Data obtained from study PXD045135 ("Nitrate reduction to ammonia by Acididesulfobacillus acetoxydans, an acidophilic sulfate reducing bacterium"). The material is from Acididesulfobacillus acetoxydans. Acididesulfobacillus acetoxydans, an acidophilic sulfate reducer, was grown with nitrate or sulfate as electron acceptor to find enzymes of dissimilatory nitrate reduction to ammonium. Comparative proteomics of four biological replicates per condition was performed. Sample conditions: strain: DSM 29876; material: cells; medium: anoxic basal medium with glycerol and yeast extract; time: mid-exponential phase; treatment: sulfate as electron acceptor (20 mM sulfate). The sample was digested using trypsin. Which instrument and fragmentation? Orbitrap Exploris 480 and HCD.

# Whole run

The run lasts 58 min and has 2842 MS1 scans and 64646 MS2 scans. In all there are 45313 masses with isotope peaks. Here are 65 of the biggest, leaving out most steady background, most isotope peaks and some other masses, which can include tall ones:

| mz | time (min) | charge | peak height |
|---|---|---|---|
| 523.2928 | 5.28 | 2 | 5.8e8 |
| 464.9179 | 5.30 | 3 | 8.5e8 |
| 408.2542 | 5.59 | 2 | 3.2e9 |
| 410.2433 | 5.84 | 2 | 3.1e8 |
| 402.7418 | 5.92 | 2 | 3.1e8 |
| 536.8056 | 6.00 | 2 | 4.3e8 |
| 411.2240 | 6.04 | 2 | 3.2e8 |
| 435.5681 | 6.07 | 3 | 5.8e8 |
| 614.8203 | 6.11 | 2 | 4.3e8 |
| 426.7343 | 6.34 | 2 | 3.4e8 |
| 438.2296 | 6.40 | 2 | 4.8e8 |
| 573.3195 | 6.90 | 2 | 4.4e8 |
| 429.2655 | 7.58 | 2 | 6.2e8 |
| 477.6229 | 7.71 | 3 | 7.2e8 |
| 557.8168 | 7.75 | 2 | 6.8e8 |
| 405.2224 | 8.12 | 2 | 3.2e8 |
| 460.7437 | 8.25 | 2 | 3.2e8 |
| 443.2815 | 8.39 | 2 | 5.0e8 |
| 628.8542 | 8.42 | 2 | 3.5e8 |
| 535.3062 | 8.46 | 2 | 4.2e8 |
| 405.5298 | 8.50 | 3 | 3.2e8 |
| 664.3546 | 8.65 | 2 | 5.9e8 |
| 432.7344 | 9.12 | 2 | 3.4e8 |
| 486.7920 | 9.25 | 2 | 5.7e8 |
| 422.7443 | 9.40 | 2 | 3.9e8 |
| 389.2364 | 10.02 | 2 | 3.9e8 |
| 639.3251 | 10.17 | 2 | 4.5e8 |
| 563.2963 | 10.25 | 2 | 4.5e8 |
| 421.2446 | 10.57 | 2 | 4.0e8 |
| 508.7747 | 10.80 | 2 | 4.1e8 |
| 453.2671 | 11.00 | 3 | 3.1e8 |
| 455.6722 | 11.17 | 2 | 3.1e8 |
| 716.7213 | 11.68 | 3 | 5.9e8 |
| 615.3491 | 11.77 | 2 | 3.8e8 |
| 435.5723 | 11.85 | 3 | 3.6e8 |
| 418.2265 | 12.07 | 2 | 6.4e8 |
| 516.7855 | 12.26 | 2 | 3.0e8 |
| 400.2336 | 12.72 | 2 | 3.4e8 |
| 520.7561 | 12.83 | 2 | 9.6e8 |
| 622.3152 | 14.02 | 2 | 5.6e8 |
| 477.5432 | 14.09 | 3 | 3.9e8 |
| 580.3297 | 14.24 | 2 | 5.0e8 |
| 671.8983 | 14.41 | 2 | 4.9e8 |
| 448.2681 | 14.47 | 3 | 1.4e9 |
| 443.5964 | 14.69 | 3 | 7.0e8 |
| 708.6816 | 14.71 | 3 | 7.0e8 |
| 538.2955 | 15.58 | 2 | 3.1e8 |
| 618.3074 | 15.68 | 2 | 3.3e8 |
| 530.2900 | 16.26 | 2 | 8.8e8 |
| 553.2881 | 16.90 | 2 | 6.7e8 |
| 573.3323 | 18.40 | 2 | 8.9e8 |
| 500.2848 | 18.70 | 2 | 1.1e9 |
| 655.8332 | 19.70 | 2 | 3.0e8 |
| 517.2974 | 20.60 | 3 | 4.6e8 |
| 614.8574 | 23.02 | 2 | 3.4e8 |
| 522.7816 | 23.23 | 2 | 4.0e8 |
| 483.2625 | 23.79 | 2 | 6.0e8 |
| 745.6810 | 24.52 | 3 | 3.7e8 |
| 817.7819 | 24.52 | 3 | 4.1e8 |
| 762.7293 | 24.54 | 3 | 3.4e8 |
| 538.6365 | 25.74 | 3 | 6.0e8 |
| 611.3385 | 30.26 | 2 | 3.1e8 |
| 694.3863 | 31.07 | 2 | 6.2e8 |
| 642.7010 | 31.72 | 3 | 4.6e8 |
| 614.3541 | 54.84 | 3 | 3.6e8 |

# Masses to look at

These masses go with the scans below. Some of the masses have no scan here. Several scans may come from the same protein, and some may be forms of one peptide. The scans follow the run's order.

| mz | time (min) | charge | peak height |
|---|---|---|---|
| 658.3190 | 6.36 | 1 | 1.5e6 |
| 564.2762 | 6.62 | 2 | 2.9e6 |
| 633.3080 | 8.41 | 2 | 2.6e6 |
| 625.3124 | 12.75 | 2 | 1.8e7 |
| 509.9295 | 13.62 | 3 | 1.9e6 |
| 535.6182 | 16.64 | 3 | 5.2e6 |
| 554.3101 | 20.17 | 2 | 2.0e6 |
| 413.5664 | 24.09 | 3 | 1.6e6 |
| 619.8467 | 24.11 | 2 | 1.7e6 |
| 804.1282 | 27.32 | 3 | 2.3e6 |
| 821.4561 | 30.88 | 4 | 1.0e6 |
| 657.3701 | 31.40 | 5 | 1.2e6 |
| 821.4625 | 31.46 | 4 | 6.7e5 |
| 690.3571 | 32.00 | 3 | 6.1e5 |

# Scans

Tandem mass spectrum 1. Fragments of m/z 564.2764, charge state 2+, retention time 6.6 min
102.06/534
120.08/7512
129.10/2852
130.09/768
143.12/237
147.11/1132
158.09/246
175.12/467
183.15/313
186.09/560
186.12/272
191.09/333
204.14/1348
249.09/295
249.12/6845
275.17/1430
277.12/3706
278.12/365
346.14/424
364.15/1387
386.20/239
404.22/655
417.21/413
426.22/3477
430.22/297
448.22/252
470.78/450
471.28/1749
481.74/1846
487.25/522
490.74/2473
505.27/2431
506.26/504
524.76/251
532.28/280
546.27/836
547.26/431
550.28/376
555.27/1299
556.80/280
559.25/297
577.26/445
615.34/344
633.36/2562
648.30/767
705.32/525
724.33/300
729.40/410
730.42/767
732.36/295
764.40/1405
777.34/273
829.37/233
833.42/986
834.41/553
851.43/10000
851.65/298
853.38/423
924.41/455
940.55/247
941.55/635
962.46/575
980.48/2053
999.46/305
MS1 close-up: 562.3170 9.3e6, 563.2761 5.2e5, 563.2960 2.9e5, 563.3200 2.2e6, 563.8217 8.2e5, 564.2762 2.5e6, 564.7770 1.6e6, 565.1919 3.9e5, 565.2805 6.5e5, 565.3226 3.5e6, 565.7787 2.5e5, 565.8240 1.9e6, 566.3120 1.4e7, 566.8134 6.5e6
Peptide: FESMKTEAGK
Probability: 99%
Source protein: Chaperone protein HtpG (htpG, A0A8S0XBU3)
Marked peaks:
102.06 → imm(E)
120.08 → imm(F)
129.10 → y1-H2O
130.09 → y1-NH3
147.11 → y1
186.12 → y2-H2O
204.14 → y2
249.12 → a2
275.17 → y3
277.12 → b2
346.14 → b3-H2O
364.15 → b3
386.20 → y4-H2O
404.22 → y4
417.21 → y8-H2O(2+)
426.22 → y8(2+)
448.22 → int. SMKT
481.74 → y9-H2O(2+)
487.25 → y5-H2O
490.74 → y9(2+)
505.27 → y5
555.27 → precursor-H2O(2+)
633.36 → y6
764.40 → y7
833.42 → y8-H2O
834.41 → y8-NH3
851.43 → y8
853.38 → b7
924.41 → b8
962.46 → y9-H2O
980.48 → y9

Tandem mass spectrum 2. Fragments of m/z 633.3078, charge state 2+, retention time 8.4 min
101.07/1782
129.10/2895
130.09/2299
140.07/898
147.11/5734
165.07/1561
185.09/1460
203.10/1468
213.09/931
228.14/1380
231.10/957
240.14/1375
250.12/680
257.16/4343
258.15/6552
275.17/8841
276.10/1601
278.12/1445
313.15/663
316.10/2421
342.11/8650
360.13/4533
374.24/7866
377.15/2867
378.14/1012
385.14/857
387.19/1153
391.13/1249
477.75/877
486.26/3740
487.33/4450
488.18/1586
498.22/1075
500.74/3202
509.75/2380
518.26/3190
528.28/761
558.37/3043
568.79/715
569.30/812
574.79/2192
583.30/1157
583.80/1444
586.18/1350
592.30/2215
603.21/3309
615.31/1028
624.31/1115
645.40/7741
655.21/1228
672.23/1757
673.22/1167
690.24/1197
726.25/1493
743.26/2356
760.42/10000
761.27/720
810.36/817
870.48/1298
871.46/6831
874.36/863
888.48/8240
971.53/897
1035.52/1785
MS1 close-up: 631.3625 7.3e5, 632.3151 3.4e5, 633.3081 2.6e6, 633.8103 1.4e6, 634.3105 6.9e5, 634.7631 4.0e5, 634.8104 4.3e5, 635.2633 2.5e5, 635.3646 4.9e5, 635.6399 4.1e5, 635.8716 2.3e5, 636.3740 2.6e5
Peptide: ETM(+15.99)QDSALVQK
Probability: 99%
Source protein: Chaperone protein HtpG (htpG, A0A8S0XBU3)
Marked peaks:
101.07 → imm(Q)
129.10 → y1-H2O
130.09 → y1-NH3
147.11 → y1
203.10 → a2
213.09 → b2-H2O
228.14 → int. VQ
231.10 → b2
257.16 → y2-H2O
258.15 → y2-NH3
275.17 → y2
276.10 → int. M(+15.99)Q
360.13 → b3-H2O
374.24 → y3
377.15 → int. TM(+15.99)Q
378.14 → b3
387.19 → int. DSAL
391.13 → int. M(+15.99)QD
486.26 → y9-CH4SO(2+)
487.33 → y4
488.18 → b4-H2O
509.75 → y9-NH3(2+)
518.26 → y9(2+)
558.37 → y5
568.79 → y10(2+)
603.21 → b5-H2O
624.31 → precursor-H2O(2+)
645.40 → y6
690.24 → b6-H2O
760.42 → y7
761.27 → b7-H2O
870.48 → y8-H2O
871.46 → y8-NH3
874.36 → b8-H2O
888.48 → y8
971.53 → y9-CH4SO
1035.52 → y9

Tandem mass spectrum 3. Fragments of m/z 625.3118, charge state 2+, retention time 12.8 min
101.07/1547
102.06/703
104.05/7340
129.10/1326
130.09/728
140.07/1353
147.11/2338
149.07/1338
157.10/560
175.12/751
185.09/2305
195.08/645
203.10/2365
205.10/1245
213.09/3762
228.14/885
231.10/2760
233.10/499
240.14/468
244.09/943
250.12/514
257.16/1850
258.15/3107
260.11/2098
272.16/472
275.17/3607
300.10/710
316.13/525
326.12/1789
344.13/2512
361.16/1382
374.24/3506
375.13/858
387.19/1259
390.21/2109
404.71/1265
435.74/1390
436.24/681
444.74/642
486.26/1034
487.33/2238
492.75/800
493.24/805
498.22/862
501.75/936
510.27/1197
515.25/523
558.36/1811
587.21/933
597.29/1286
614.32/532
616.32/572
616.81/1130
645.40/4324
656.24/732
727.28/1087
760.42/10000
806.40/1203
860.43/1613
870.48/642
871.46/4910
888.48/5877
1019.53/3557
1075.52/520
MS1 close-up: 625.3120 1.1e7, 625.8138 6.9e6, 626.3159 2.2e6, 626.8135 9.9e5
Relative to scan 2, this peptide measures about 15.99 Da lighter. Recurring here: that scan's y1, y2, y3, y4, y5, y6, y7 and y8. Moved by the same mass, divided by the ion's charge: that scan's y9 to 1019.53, y9(2+) to 510.27.
Peptide: ETMQDSALVQK
Probability: 99%
Source protein: Chaperone protein HtpG (htpG, A0A8S0XBU3)
Marked peaks:
101.07 → imm(Q)
102.06 → a1
104.05 → imm(M)
129.10 → y1-H2O
130.09 → y1-NH3
147.11 → y1
203.10 → a2
205.10 → int. TM-CO
213.09 → b2-H2O
231.10 → b2
233.10 → int. TM
244.09 → int. QD
257.16 → y2-H2O
258.15 → y2-NH3
260.11 → int. MQ
272.16 → int. SAL
275.17 → y2
344.13 → b3-H2O
361.16 → int. TMQ
374.24 → y3
375.13 → int. MQD
387.19 → int. DSAL
435.74 → y8-H2O(2+)
444.74 → y8(2+)
487.33 → y4
501.75 → y9-NH3(2+)
510.27 → y9(2+)
558.36 → y5
587.21 → b5-H2O
645.40 → y6
760.42 → y7
870.48 → y8-H2O
871.46 → y8-NH3
888.48 → y8
1019.53 → y9
Probable second peptide in the scan: LGGVDRFDTNR (2+, m/z 625.32): y1 175.12, b3 228.14, y3 390.21, b8 860.43, b10 1075.52

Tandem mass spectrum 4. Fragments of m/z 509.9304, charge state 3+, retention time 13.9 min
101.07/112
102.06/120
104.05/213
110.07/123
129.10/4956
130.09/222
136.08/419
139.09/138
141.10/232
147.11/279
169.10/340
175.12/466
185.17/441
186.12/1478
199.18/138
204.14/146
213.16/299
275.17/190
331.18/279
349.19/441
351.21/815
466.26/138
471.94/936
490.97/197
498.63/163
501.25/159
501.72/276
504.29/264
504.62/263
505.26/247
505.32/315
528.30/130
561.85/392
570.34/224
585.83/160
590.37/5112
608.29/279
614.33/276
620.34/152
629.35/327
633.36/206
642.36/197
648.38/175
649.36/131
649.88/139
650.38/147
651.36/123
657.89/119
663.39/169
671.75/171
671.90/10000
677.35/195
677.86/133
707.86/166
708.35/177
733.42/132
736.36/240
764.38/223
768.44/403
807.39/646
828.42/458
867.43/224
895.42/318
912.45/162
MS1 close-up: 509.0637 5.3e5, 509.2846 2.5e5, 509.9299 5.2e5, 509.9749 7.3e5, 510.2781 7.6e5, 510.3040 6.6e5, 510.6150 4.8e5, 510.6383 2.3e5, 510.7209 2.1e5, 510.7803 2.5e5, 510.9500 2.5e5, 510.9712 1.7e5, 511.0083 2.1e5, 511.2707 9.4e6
Against scan 1, this peptide measures about 400.23 Da heavier. Shared peaks include that scan's y1, y2, y3, y5 and y6. Moved by the same mass: that scan's b2 to 677.35 (b5 here), b3 to 764.38 (b6 here).
Peptide: LMRFESMKTEAGK
Probability: 90%
Source protein: Chaperone protein HtpG (htpG, A0A8S0XBU3)
Marked peaks:
102.06 → imm(E)
104.05 → imm(M)
129.10 → y1-H2O
130.09 → y1-NH3
147.11 → y1
186.12 → y2-H2O
204.14 → y2
275.17 → y3
505.26 → y5
633.36 → y6
649.36 → a5
677.35 → b5
707.86 → y12(2+)
764.38 → b6
867.43 → a7
895.42 → b7

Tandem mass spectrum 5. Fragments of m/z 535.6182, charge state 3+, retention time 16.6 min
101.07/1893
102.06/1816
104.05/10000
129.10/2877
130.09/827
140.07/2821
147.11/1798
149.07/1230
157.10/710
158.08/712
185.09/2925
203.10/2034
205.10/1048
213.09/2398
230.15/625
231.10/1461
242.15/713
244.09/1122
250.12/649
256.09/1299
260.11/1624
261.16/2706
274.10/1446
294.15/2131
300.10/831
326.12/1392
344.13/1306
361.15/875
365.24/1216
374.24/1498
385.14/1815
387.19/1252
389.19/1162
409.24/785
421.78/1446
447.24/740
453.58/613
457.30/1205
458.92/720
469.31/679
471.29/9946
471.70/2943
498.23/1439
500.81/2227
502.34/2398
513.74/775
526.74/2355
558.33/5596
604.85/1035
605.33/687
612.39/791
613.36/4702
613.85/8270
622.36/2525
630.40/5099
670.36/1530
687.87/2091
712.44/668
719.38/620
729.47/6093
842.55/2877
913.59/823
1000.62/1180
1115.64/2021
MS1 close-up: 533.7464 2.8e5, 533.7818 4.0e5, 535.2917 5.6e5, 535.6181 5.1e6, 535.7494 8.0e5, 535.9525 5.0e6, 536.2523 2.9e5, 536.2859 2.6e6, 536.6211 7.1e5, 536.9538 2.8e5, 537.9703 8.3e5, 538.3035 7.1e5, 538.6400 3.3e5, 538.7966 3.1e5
Against scan 3, this peptide measures about 355.22 Da heavier. The peaks in common include scan 3's b2 and y1. Shifted by that mass: that scan's y2 to 630.40 (y5 here), y3 to 729.47 (y6 here), y4 to 842.55 (y7 here), y5 to 913.59 (y8 here), y6 to 1000.62 (y9 here).
Peptide: ETMQDSALVQKINK
Probability: 99%
Source protein: Chaperone protein HtpG (htpG, A0A8S0XBU3)
Marked peaks:
101.07 → imm(Q)
102.06 → a1
104.05 → imm(M)
129.10 → y1-H2O
130.09 → y1-NH3
147.11 → y1
203.10 → a2
213.09 → b2-H2O
231.10 → b2
244.09 → int. QD
256.09 → int. DSA-H2O
260.11 → int. MQ
261.16 → y2
274.10 → int. DSA
344.13 → b3-H2O
365.24 → y6(2+)
374.24 → y3
387.19 → int. DSAL
421.78 → y7(2+)
457.30 → y8(2+)
458.92 → y12(3+)
469.31 → int. LVQK
500.81 → y9(2+)
502.34 → y4
558.33 → y10(2+)
613.85 → y11-NH3(2+)
622.36 → y11(2+)
630.40 → y5
687.87 → y12(2+)
712.44 → y6-NH3
729.47 → y6
842.55 → y7
913.59 → y8
1000.62 → y9
1115.64 → y10

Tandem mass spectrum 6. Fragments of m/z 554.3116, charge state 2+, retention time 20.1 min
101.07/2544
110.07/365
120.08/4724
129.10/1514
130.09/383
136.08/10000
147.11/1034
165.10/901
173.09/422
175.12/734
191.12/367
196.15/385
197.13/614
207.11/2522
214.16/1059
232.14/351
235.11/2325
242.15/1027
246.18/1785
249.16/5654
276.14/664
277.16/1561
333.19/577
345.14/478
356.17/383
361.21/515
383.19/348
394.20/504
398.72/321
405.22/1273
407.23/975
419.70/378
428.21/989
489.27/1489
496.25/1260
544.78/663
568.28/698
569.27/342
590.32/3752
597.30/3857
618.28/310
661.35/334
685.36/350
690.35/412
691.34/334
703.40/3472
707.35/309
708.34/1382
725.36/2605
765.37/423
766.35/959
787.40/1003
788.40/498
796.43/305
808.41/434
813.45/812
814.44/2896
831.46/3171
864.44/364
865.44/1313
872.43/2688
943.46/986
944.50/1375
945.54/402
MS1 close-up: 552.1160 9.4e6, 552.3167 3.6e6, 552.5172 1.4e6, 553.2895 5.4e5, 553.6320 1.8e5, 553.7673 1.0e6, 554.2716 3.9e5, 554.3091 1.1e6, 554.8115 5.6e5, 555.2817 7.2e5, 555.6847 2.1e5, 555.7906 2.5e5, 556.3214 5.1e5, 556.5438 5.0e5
Peptide: YLQLTGADVK
Probability: 99%
Source protein: Chaperone protein HtpG (htpG, A0A8S0XBU3)
Marked peaks:
101.07 → imm(Q)
129.10 → y1-H2O
130.09 → y1-NH3
136.08 → imm(Y)
147.11 → y1
214.16 → int. LQ-CO
242.15 → int. LQ
246.18 → y2
249.16 → a2
277.16 → b2
345.14 → int. TGAD
361.21 → y3
405.22 → b3
407.23 → y8-H2O(2+)
489.27 → y5
590.32 → y6
703.40 → y7
813.45 → y8-H2O
814.44 → y8-NH3
831.46 → y8
Probable second peptide in the scan: YAFQTYTGR (2+, m/z 553.77): y1 175.12, y2 232.14, b2 235.11, y3 333.19, y4 496.25, y5 597.30, y6 725.36, y7 872.43

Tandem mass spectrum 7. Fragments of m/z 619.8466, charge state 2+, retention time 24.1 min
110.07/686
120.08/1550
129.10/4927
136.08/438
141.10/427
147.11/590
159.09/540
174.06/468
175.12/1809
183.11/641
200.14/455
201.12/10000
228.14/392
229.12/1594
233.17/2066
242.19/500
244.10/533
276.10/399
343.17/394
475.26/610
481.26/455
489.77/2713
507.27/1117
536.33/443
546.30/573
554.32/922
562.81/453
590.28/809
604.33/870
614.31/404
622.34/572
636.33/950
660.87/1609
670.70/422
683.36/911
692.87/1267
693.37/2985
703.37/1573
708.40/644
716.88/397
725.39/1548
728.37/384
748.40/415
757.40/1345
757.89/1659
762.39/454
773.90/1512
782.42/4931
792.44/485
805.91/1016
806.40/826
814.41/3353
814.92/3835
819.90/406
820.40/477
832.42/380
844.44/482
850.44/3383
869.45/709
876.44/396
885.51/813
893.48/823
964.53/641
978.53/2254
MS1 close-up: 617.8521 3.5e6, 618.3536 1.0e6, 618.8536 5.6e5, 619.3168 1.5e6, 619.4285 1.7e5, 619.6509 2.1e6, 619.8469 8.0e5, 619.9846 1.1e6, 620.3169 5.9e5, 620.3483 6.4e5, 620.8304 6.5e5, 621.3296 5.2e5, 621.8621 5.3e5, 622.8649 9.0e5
Peptide: FLKFLDEQAK
Probability: 99%
Source protein: Chaperone protein HtpG (htpG, A0A8S0XBU3)
Marked peaks:
120.08 → imm(F)
129.10 → y1-H2O
147.11 → y1
200.14 → y2-H2O
201.12 → y2-NH3
233.17 → a2
475.26 → y4
481.26 → y8-NH3(2+)
489.77 → y8(2+)
536.33 → b4
703.37 → y6
832.42 → y7-H2O
850.44 → y7
893.48 → b7
978.53 → y8

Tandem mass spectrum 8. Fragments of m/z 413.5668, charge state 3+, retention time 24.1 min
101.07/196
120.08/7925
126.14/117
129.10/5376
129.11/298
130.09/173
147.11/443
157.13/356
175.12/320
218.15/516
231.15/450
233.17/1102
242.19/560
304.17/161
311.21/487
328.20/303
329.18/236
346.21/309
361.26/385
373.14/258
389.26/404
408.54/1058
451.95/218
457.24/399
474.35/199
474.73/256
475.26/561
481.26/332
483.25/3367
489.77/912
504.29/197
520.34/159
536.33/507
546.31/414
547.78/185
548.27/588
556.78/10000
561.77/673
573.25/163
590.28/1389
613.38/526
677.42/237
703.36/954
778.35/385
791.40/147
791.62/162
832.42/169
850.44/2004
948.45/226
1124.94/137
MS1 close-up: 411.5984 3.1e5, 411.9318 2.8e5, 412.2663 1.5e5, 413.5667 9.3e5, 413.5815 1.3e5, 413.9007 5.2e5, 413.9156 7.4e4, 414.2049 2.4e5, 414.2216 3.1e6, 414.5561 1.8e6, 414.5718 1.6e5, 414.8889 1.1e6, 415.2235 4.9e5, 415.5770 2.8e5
Same neutral mass as scan 7, at another charge and at about the same time. Recurring here: that scan's b4, y1, y4, y6, y7 and y8(2+).
Peptide: FLKFLDEQAK
Probability: 99%
Source protein: Chaperone protein HtpG (htpG, A0A8S0XBU3)
Marked peaks:
101.07 → imm(Q)
120.08 → imm(F)
129.10 → y1-H2O
130.09 → y1-NH3
147.11 → y1
218.15 → y2
233.17 → a2
242.19 → int. LK
328.20 → y3-H2O
329.18 → y3-NH3
346.21 → y3
361.26 → a3
373.14 → int. DEQ
389.26 → b3
457.24 → y4-H2O
475.26 → y4
481.26 → y8-NH3(2+)
489.77 → y8(2+)
504.29 → int. KFLD
536.33 → b4
546.31 → y9(2+)
573.25 → y5-NH3
590.28 → y5
703.36 → y6
832.42 → y7-H2O
850.44 → y7

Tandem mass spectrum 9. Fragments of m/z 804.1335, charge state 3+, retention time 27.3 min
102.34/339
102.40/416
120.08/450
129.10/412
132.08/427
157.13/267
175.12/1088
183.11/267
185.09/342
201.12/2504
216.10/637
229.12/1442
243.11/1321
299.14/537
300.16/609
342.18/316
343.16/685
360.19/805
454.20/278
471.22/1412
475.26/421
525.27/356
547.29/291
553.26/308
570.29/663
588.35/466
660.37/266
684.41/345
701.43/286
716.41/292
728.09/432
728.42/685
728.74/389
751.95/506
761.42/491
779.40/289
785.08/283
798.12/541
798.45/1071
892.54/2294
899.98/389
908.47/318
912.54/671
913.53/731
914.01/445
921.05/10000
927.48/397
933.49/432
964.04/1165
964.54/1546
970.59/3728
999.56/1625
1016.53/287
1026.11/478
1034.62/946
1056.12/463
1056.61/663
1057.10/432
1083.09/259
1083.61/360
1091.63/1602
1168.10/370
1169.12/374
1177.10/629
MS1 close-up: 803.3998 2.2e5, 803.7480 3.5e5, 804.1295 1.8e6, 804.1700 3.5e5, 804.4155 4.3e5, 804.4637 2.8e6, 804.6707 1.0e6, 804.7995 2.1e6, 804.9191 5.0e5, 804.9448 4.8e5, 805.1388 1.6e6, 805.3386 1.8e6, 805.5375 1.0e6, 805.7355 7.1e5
Peptide: DLNQVGPAILEINRNHPLIKR
Probability: 90%
Source protein: Chaperone protein HtpG (htpG, A0A8S0XBU3)
Marked peaks:
175.12 → y1
201.12 → a2
229.12 → b2
243.11 → int. NQ
342.18 → int. NQV
343.16 → b3
454.20 → b4-NH3
471.22 → b4
553.26 → b5-NH3
570.29 → b5
751.95 → y12(2+)
798.45 → precursor-NH3(3+)
892.54 → y15(2+)
912.54 → y16-NH3(2+)
921.05 → y16(2+)
970.59 → y17(2+)
1026.11 → y18-NH3(2+)
1034.62 → y18(2+)
1091.63 → y19(2+)

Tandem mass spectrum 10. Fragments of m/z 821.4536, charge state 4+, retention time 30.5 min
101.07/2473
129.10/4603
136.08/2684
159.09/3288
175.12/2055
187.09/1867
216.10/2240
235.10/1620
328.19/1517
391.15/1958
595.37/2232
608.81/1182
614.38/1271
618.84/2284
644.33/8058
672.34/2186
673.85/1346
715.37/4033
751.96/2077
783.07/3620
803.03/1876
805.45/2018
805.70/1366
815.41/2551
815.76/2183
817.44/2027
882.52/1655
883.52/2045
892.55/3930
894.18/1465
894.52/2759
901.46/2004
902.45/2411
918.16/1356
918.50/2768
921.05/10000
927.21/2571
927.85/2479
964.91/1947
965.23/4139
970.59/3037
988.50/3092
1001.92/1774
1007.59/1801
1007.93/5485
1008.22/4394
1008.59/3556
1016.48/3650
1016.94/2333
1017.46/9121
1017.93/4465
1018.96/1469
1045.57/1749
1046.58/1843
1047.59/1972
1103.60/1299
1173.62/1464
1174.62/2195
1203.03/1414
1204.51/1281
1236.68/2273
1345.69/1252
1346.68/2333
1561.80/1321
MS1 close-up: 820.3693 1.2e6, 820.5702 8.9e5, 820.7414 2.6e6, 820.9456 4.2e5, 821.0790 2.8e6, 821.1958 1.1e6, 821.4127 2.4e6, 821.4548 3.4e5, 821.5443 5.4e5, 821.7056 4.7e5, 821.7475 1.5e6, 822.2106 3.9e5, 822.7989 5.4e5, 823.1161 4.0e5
Relative to scan 9, this peptide measures about 872.41 Da heavier. Shared peaks include that scan's y1, y12(2+), y15(2+), y16(2+) and y17(2+).
Peptide: MMQLVNRDLNQVGPAILEINRNHPLIKR
Probability: 90%
Source protein: Chaperone protein HtpG (htpG, A0A8S0XBU3)
Marked peaks:
101.07 → imm(Q)
175.12 → y1
235.10 → a2
391.15 → b3
595.37 → y15(3+)
614.38 → y16(3+)
672.34 → b11(2+)
751.96 → y12(2+)
892.55 → y15(2+)
894.18 → y23(3+)
894.52 → y23(3+)+i
921.05 → y16(2+)
927.21 → y24(3+)
964.91 → y25(3+)
970.59 → y17(2+)
1007.59 → y26(3+)
1007.93 → y26(3+)+i
Probable second peptide in the scan: VDLVAREVYGADGVDWAPEAEAK (3+, m/z 820.74): b3 328.19, y6 644.33, y7 715.37, b8 882.52, y8 901.46, y9 1016.48, b9 1045.57, b13 1345.69

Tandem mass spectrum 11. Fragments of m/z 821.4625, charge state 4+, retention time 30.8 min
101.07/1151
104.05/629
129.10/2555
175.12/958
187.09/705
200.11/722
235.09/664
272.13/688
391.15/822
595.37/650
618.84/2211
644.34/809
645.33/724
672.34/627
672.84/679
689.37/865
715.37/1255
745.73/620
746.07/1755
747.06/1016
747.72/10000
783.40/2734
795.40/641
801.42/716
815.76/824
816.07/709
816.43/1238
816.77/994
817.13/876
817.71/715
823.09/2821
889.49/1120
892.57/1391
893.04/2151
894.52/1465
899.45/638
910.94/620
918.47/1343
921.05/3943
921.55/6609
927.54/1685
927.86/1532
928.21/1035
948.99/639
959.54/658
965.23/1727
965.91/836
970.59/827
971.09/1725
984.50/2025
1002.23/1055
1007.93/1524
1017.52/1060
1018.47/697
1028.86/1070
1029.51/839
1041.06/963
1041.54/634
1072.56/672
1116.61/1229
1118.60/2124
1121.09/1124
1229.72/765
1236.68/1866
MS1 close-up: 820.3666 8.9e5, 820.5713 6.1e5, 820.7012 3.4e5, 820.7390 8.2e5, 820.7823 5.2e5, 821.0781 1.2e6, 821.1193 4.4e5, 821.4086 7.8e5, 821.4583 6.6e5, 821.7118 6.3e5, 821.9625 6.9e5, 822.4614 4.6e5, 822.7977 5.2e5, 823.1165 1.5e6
The same precursor as scan 10 and at about the same time. The peaks in common include scan 10's b3, b11(2+), y1, y15(3+), y16(2+) and y17(2+).
Peptide: MMQLVNRDLNQVGPAILEINRNHPLIKR
Probability: 60%
Source protein: Chaperone protein HtpG (htpG, A0A8S0XBU3), if the peptide is right
Marked peaks:
101.07 → imm(Q)
104.05 → imm(M)
175.12 → y1
235.09 → a2
391.15 → b3
595.37 → y15(3+)
672.34 → b11(2+)
672.84 → b11(2+)+i
921.05 → y16(2+)
921.55 → y16(2+)+i
970.59 → y17(2+)
971.09 → y17(2+)+i
1116.61 → b20-H2O(2+)

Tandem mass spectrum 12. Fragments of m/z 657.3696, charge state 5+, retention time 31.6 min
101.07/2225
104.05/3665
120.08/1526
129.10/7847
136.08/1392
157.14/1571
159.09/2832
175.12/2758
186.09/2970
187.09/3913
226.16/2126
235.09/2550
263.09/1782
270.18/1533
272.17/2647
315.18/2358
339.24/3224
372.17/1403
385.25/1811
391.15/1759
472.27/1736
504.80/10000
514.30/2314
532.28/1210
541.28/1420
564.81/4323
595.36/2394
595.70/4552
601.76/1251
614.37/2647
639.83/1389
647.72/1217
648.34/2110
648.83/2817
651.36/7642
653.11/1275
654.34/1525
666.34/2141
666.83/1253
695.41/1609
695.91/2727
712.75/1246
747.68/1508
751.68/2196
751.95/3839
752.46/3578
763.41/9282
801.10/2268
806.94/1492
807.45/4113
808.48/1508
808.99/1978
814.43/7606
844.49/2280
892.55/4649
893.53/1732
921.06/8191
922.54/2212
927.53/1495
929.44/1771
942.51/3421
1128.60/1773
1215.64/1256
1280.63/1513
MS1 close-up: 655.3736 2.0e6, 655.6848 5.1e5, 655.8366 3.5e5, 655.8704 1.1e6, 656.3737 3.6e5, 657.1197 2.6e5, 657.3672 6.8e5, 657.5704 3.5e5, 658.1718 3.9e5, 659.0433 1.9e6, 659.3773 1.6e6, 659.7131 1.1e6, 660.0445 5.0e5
Same neutral mass as scan 10, at another charge. The peaks in common include that scan's b3, y1, y12(2+), y15(2+), y15(3+), y16(2+) and y16(3+).
Peptide: MMQLVNRDLNQVGPAILEINRNHPLIKR
Probability: 90%
Source protein: Chaperone protein HtpG (htpG, A0A8S0XBU3)
Marked peaks:
101.07 → imm(Q)
104.05 → imm(M)
175.12 → y1
235.09 → a2
263.09 → b2
391.15 → b3
595.36 → y15(3+)
595.70 → y15(3+)+i
614.37 → y16(3+)
695.41 → y11(2+)
695.91 → y11(2+)+i
751.95 → y12(2+)
808.48 → y13(2+)
808.99 → y13(2+)+i
892.55 → y15(2+)
921.06 → y16(2+)

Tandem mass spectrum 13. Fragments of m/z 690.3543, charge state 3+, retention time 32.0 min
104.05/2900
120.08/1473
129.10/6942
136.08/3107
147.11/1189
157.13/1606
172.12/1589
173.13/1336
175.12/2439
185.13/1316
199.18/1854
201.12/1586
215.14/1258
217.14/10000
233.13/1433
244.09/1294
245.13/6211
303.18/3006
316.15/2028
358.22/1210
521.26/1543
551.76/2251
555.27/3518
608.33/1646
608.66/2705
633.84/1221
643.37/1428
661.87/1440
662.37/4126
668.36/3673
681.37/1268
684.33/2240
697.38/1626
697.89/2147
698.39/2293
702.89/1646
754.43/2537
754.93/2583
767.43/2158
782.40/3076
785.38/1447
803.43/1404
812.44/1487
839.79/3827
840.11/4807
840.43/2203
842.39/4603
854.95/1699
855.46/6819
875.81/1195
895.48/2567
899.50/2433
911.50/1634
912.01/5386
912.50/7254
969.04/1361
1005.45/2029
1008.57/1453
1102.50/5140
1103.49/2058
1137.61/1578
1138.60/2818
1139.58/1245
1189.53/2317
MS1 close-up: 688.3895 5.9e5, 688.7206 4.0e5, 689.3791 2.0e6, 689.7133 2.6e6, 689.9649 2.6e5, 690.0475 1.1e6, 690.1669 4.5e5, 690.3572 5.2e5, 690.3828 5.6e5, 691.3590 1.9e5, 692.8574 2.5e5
Peptide: LADSPAIVLSPYGTYSMQR
Probability: 99%
Source protein: Chaperone protein HtpG (htpG, A0A8S0XBU3)
Marked peaks:
104.05 → imm(M)
136.08 → imm(Y)
157.13 → a2
175.12 → y1
185.13 → b2
303.18 → y2
521.26 → y4
551.76 → y9(2+)
668.36 → b7
767.43 → b8
842.39 → y7
1005.45 → y8
1102.50 → y9
1189.53 → y10

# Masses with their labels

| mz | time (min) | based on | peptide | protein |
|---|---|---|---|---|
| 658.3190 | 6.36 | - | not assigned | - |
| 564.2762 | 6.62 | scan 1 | FESMKTEAGK | htpG |
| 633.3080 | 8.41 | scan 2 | ETM(+15.99)QDSALVQK | htpG |
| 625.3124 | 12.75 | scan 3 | ETMQDSALVQK | htpG |
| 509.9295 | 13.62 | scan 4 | LMRFESMKTEAGK | htpG |
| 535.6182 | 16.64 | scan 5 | ETMQDSALVQKINK | htpG |
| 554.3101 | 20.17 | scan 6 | YLQLTGADVK | htpG |
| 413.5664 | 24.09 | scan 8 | FLKFLDEQAK | htpG |
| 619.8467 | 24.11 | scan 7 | FLKFLDEQAK | htpG |
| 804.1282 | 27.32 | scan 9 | DLNQVGPAILEINRNHPLIKR | htpG |
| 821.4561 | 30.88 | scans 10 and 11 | MMQLVNRDLNQVGPAILEINRNHPLIKR | htpG |
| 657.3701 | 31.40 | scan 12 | MMQLVNRDLNQVGPAILEINRNHPLIKR | htpG |
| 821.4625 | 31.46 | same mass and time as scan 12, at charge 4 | MMQLVNRDLNQVGPAILEINRNHPLIKR | htpG |
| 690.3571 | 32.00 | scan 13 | LADSPAIVLSPYGTYSMQR | htpG |

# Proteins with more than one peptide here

- Scans 1, 2, 3, 4, 5, 6, 7, 8, 9, 10, 12 and 13: 9 peptides of Chaperone protein HtpG (htpG, A0A8S0XBU3). These scans cover residues 49-58, 324-337, 343-352, 386-398 and 520-566 of its 615 residues. Scan 11 may belong here too.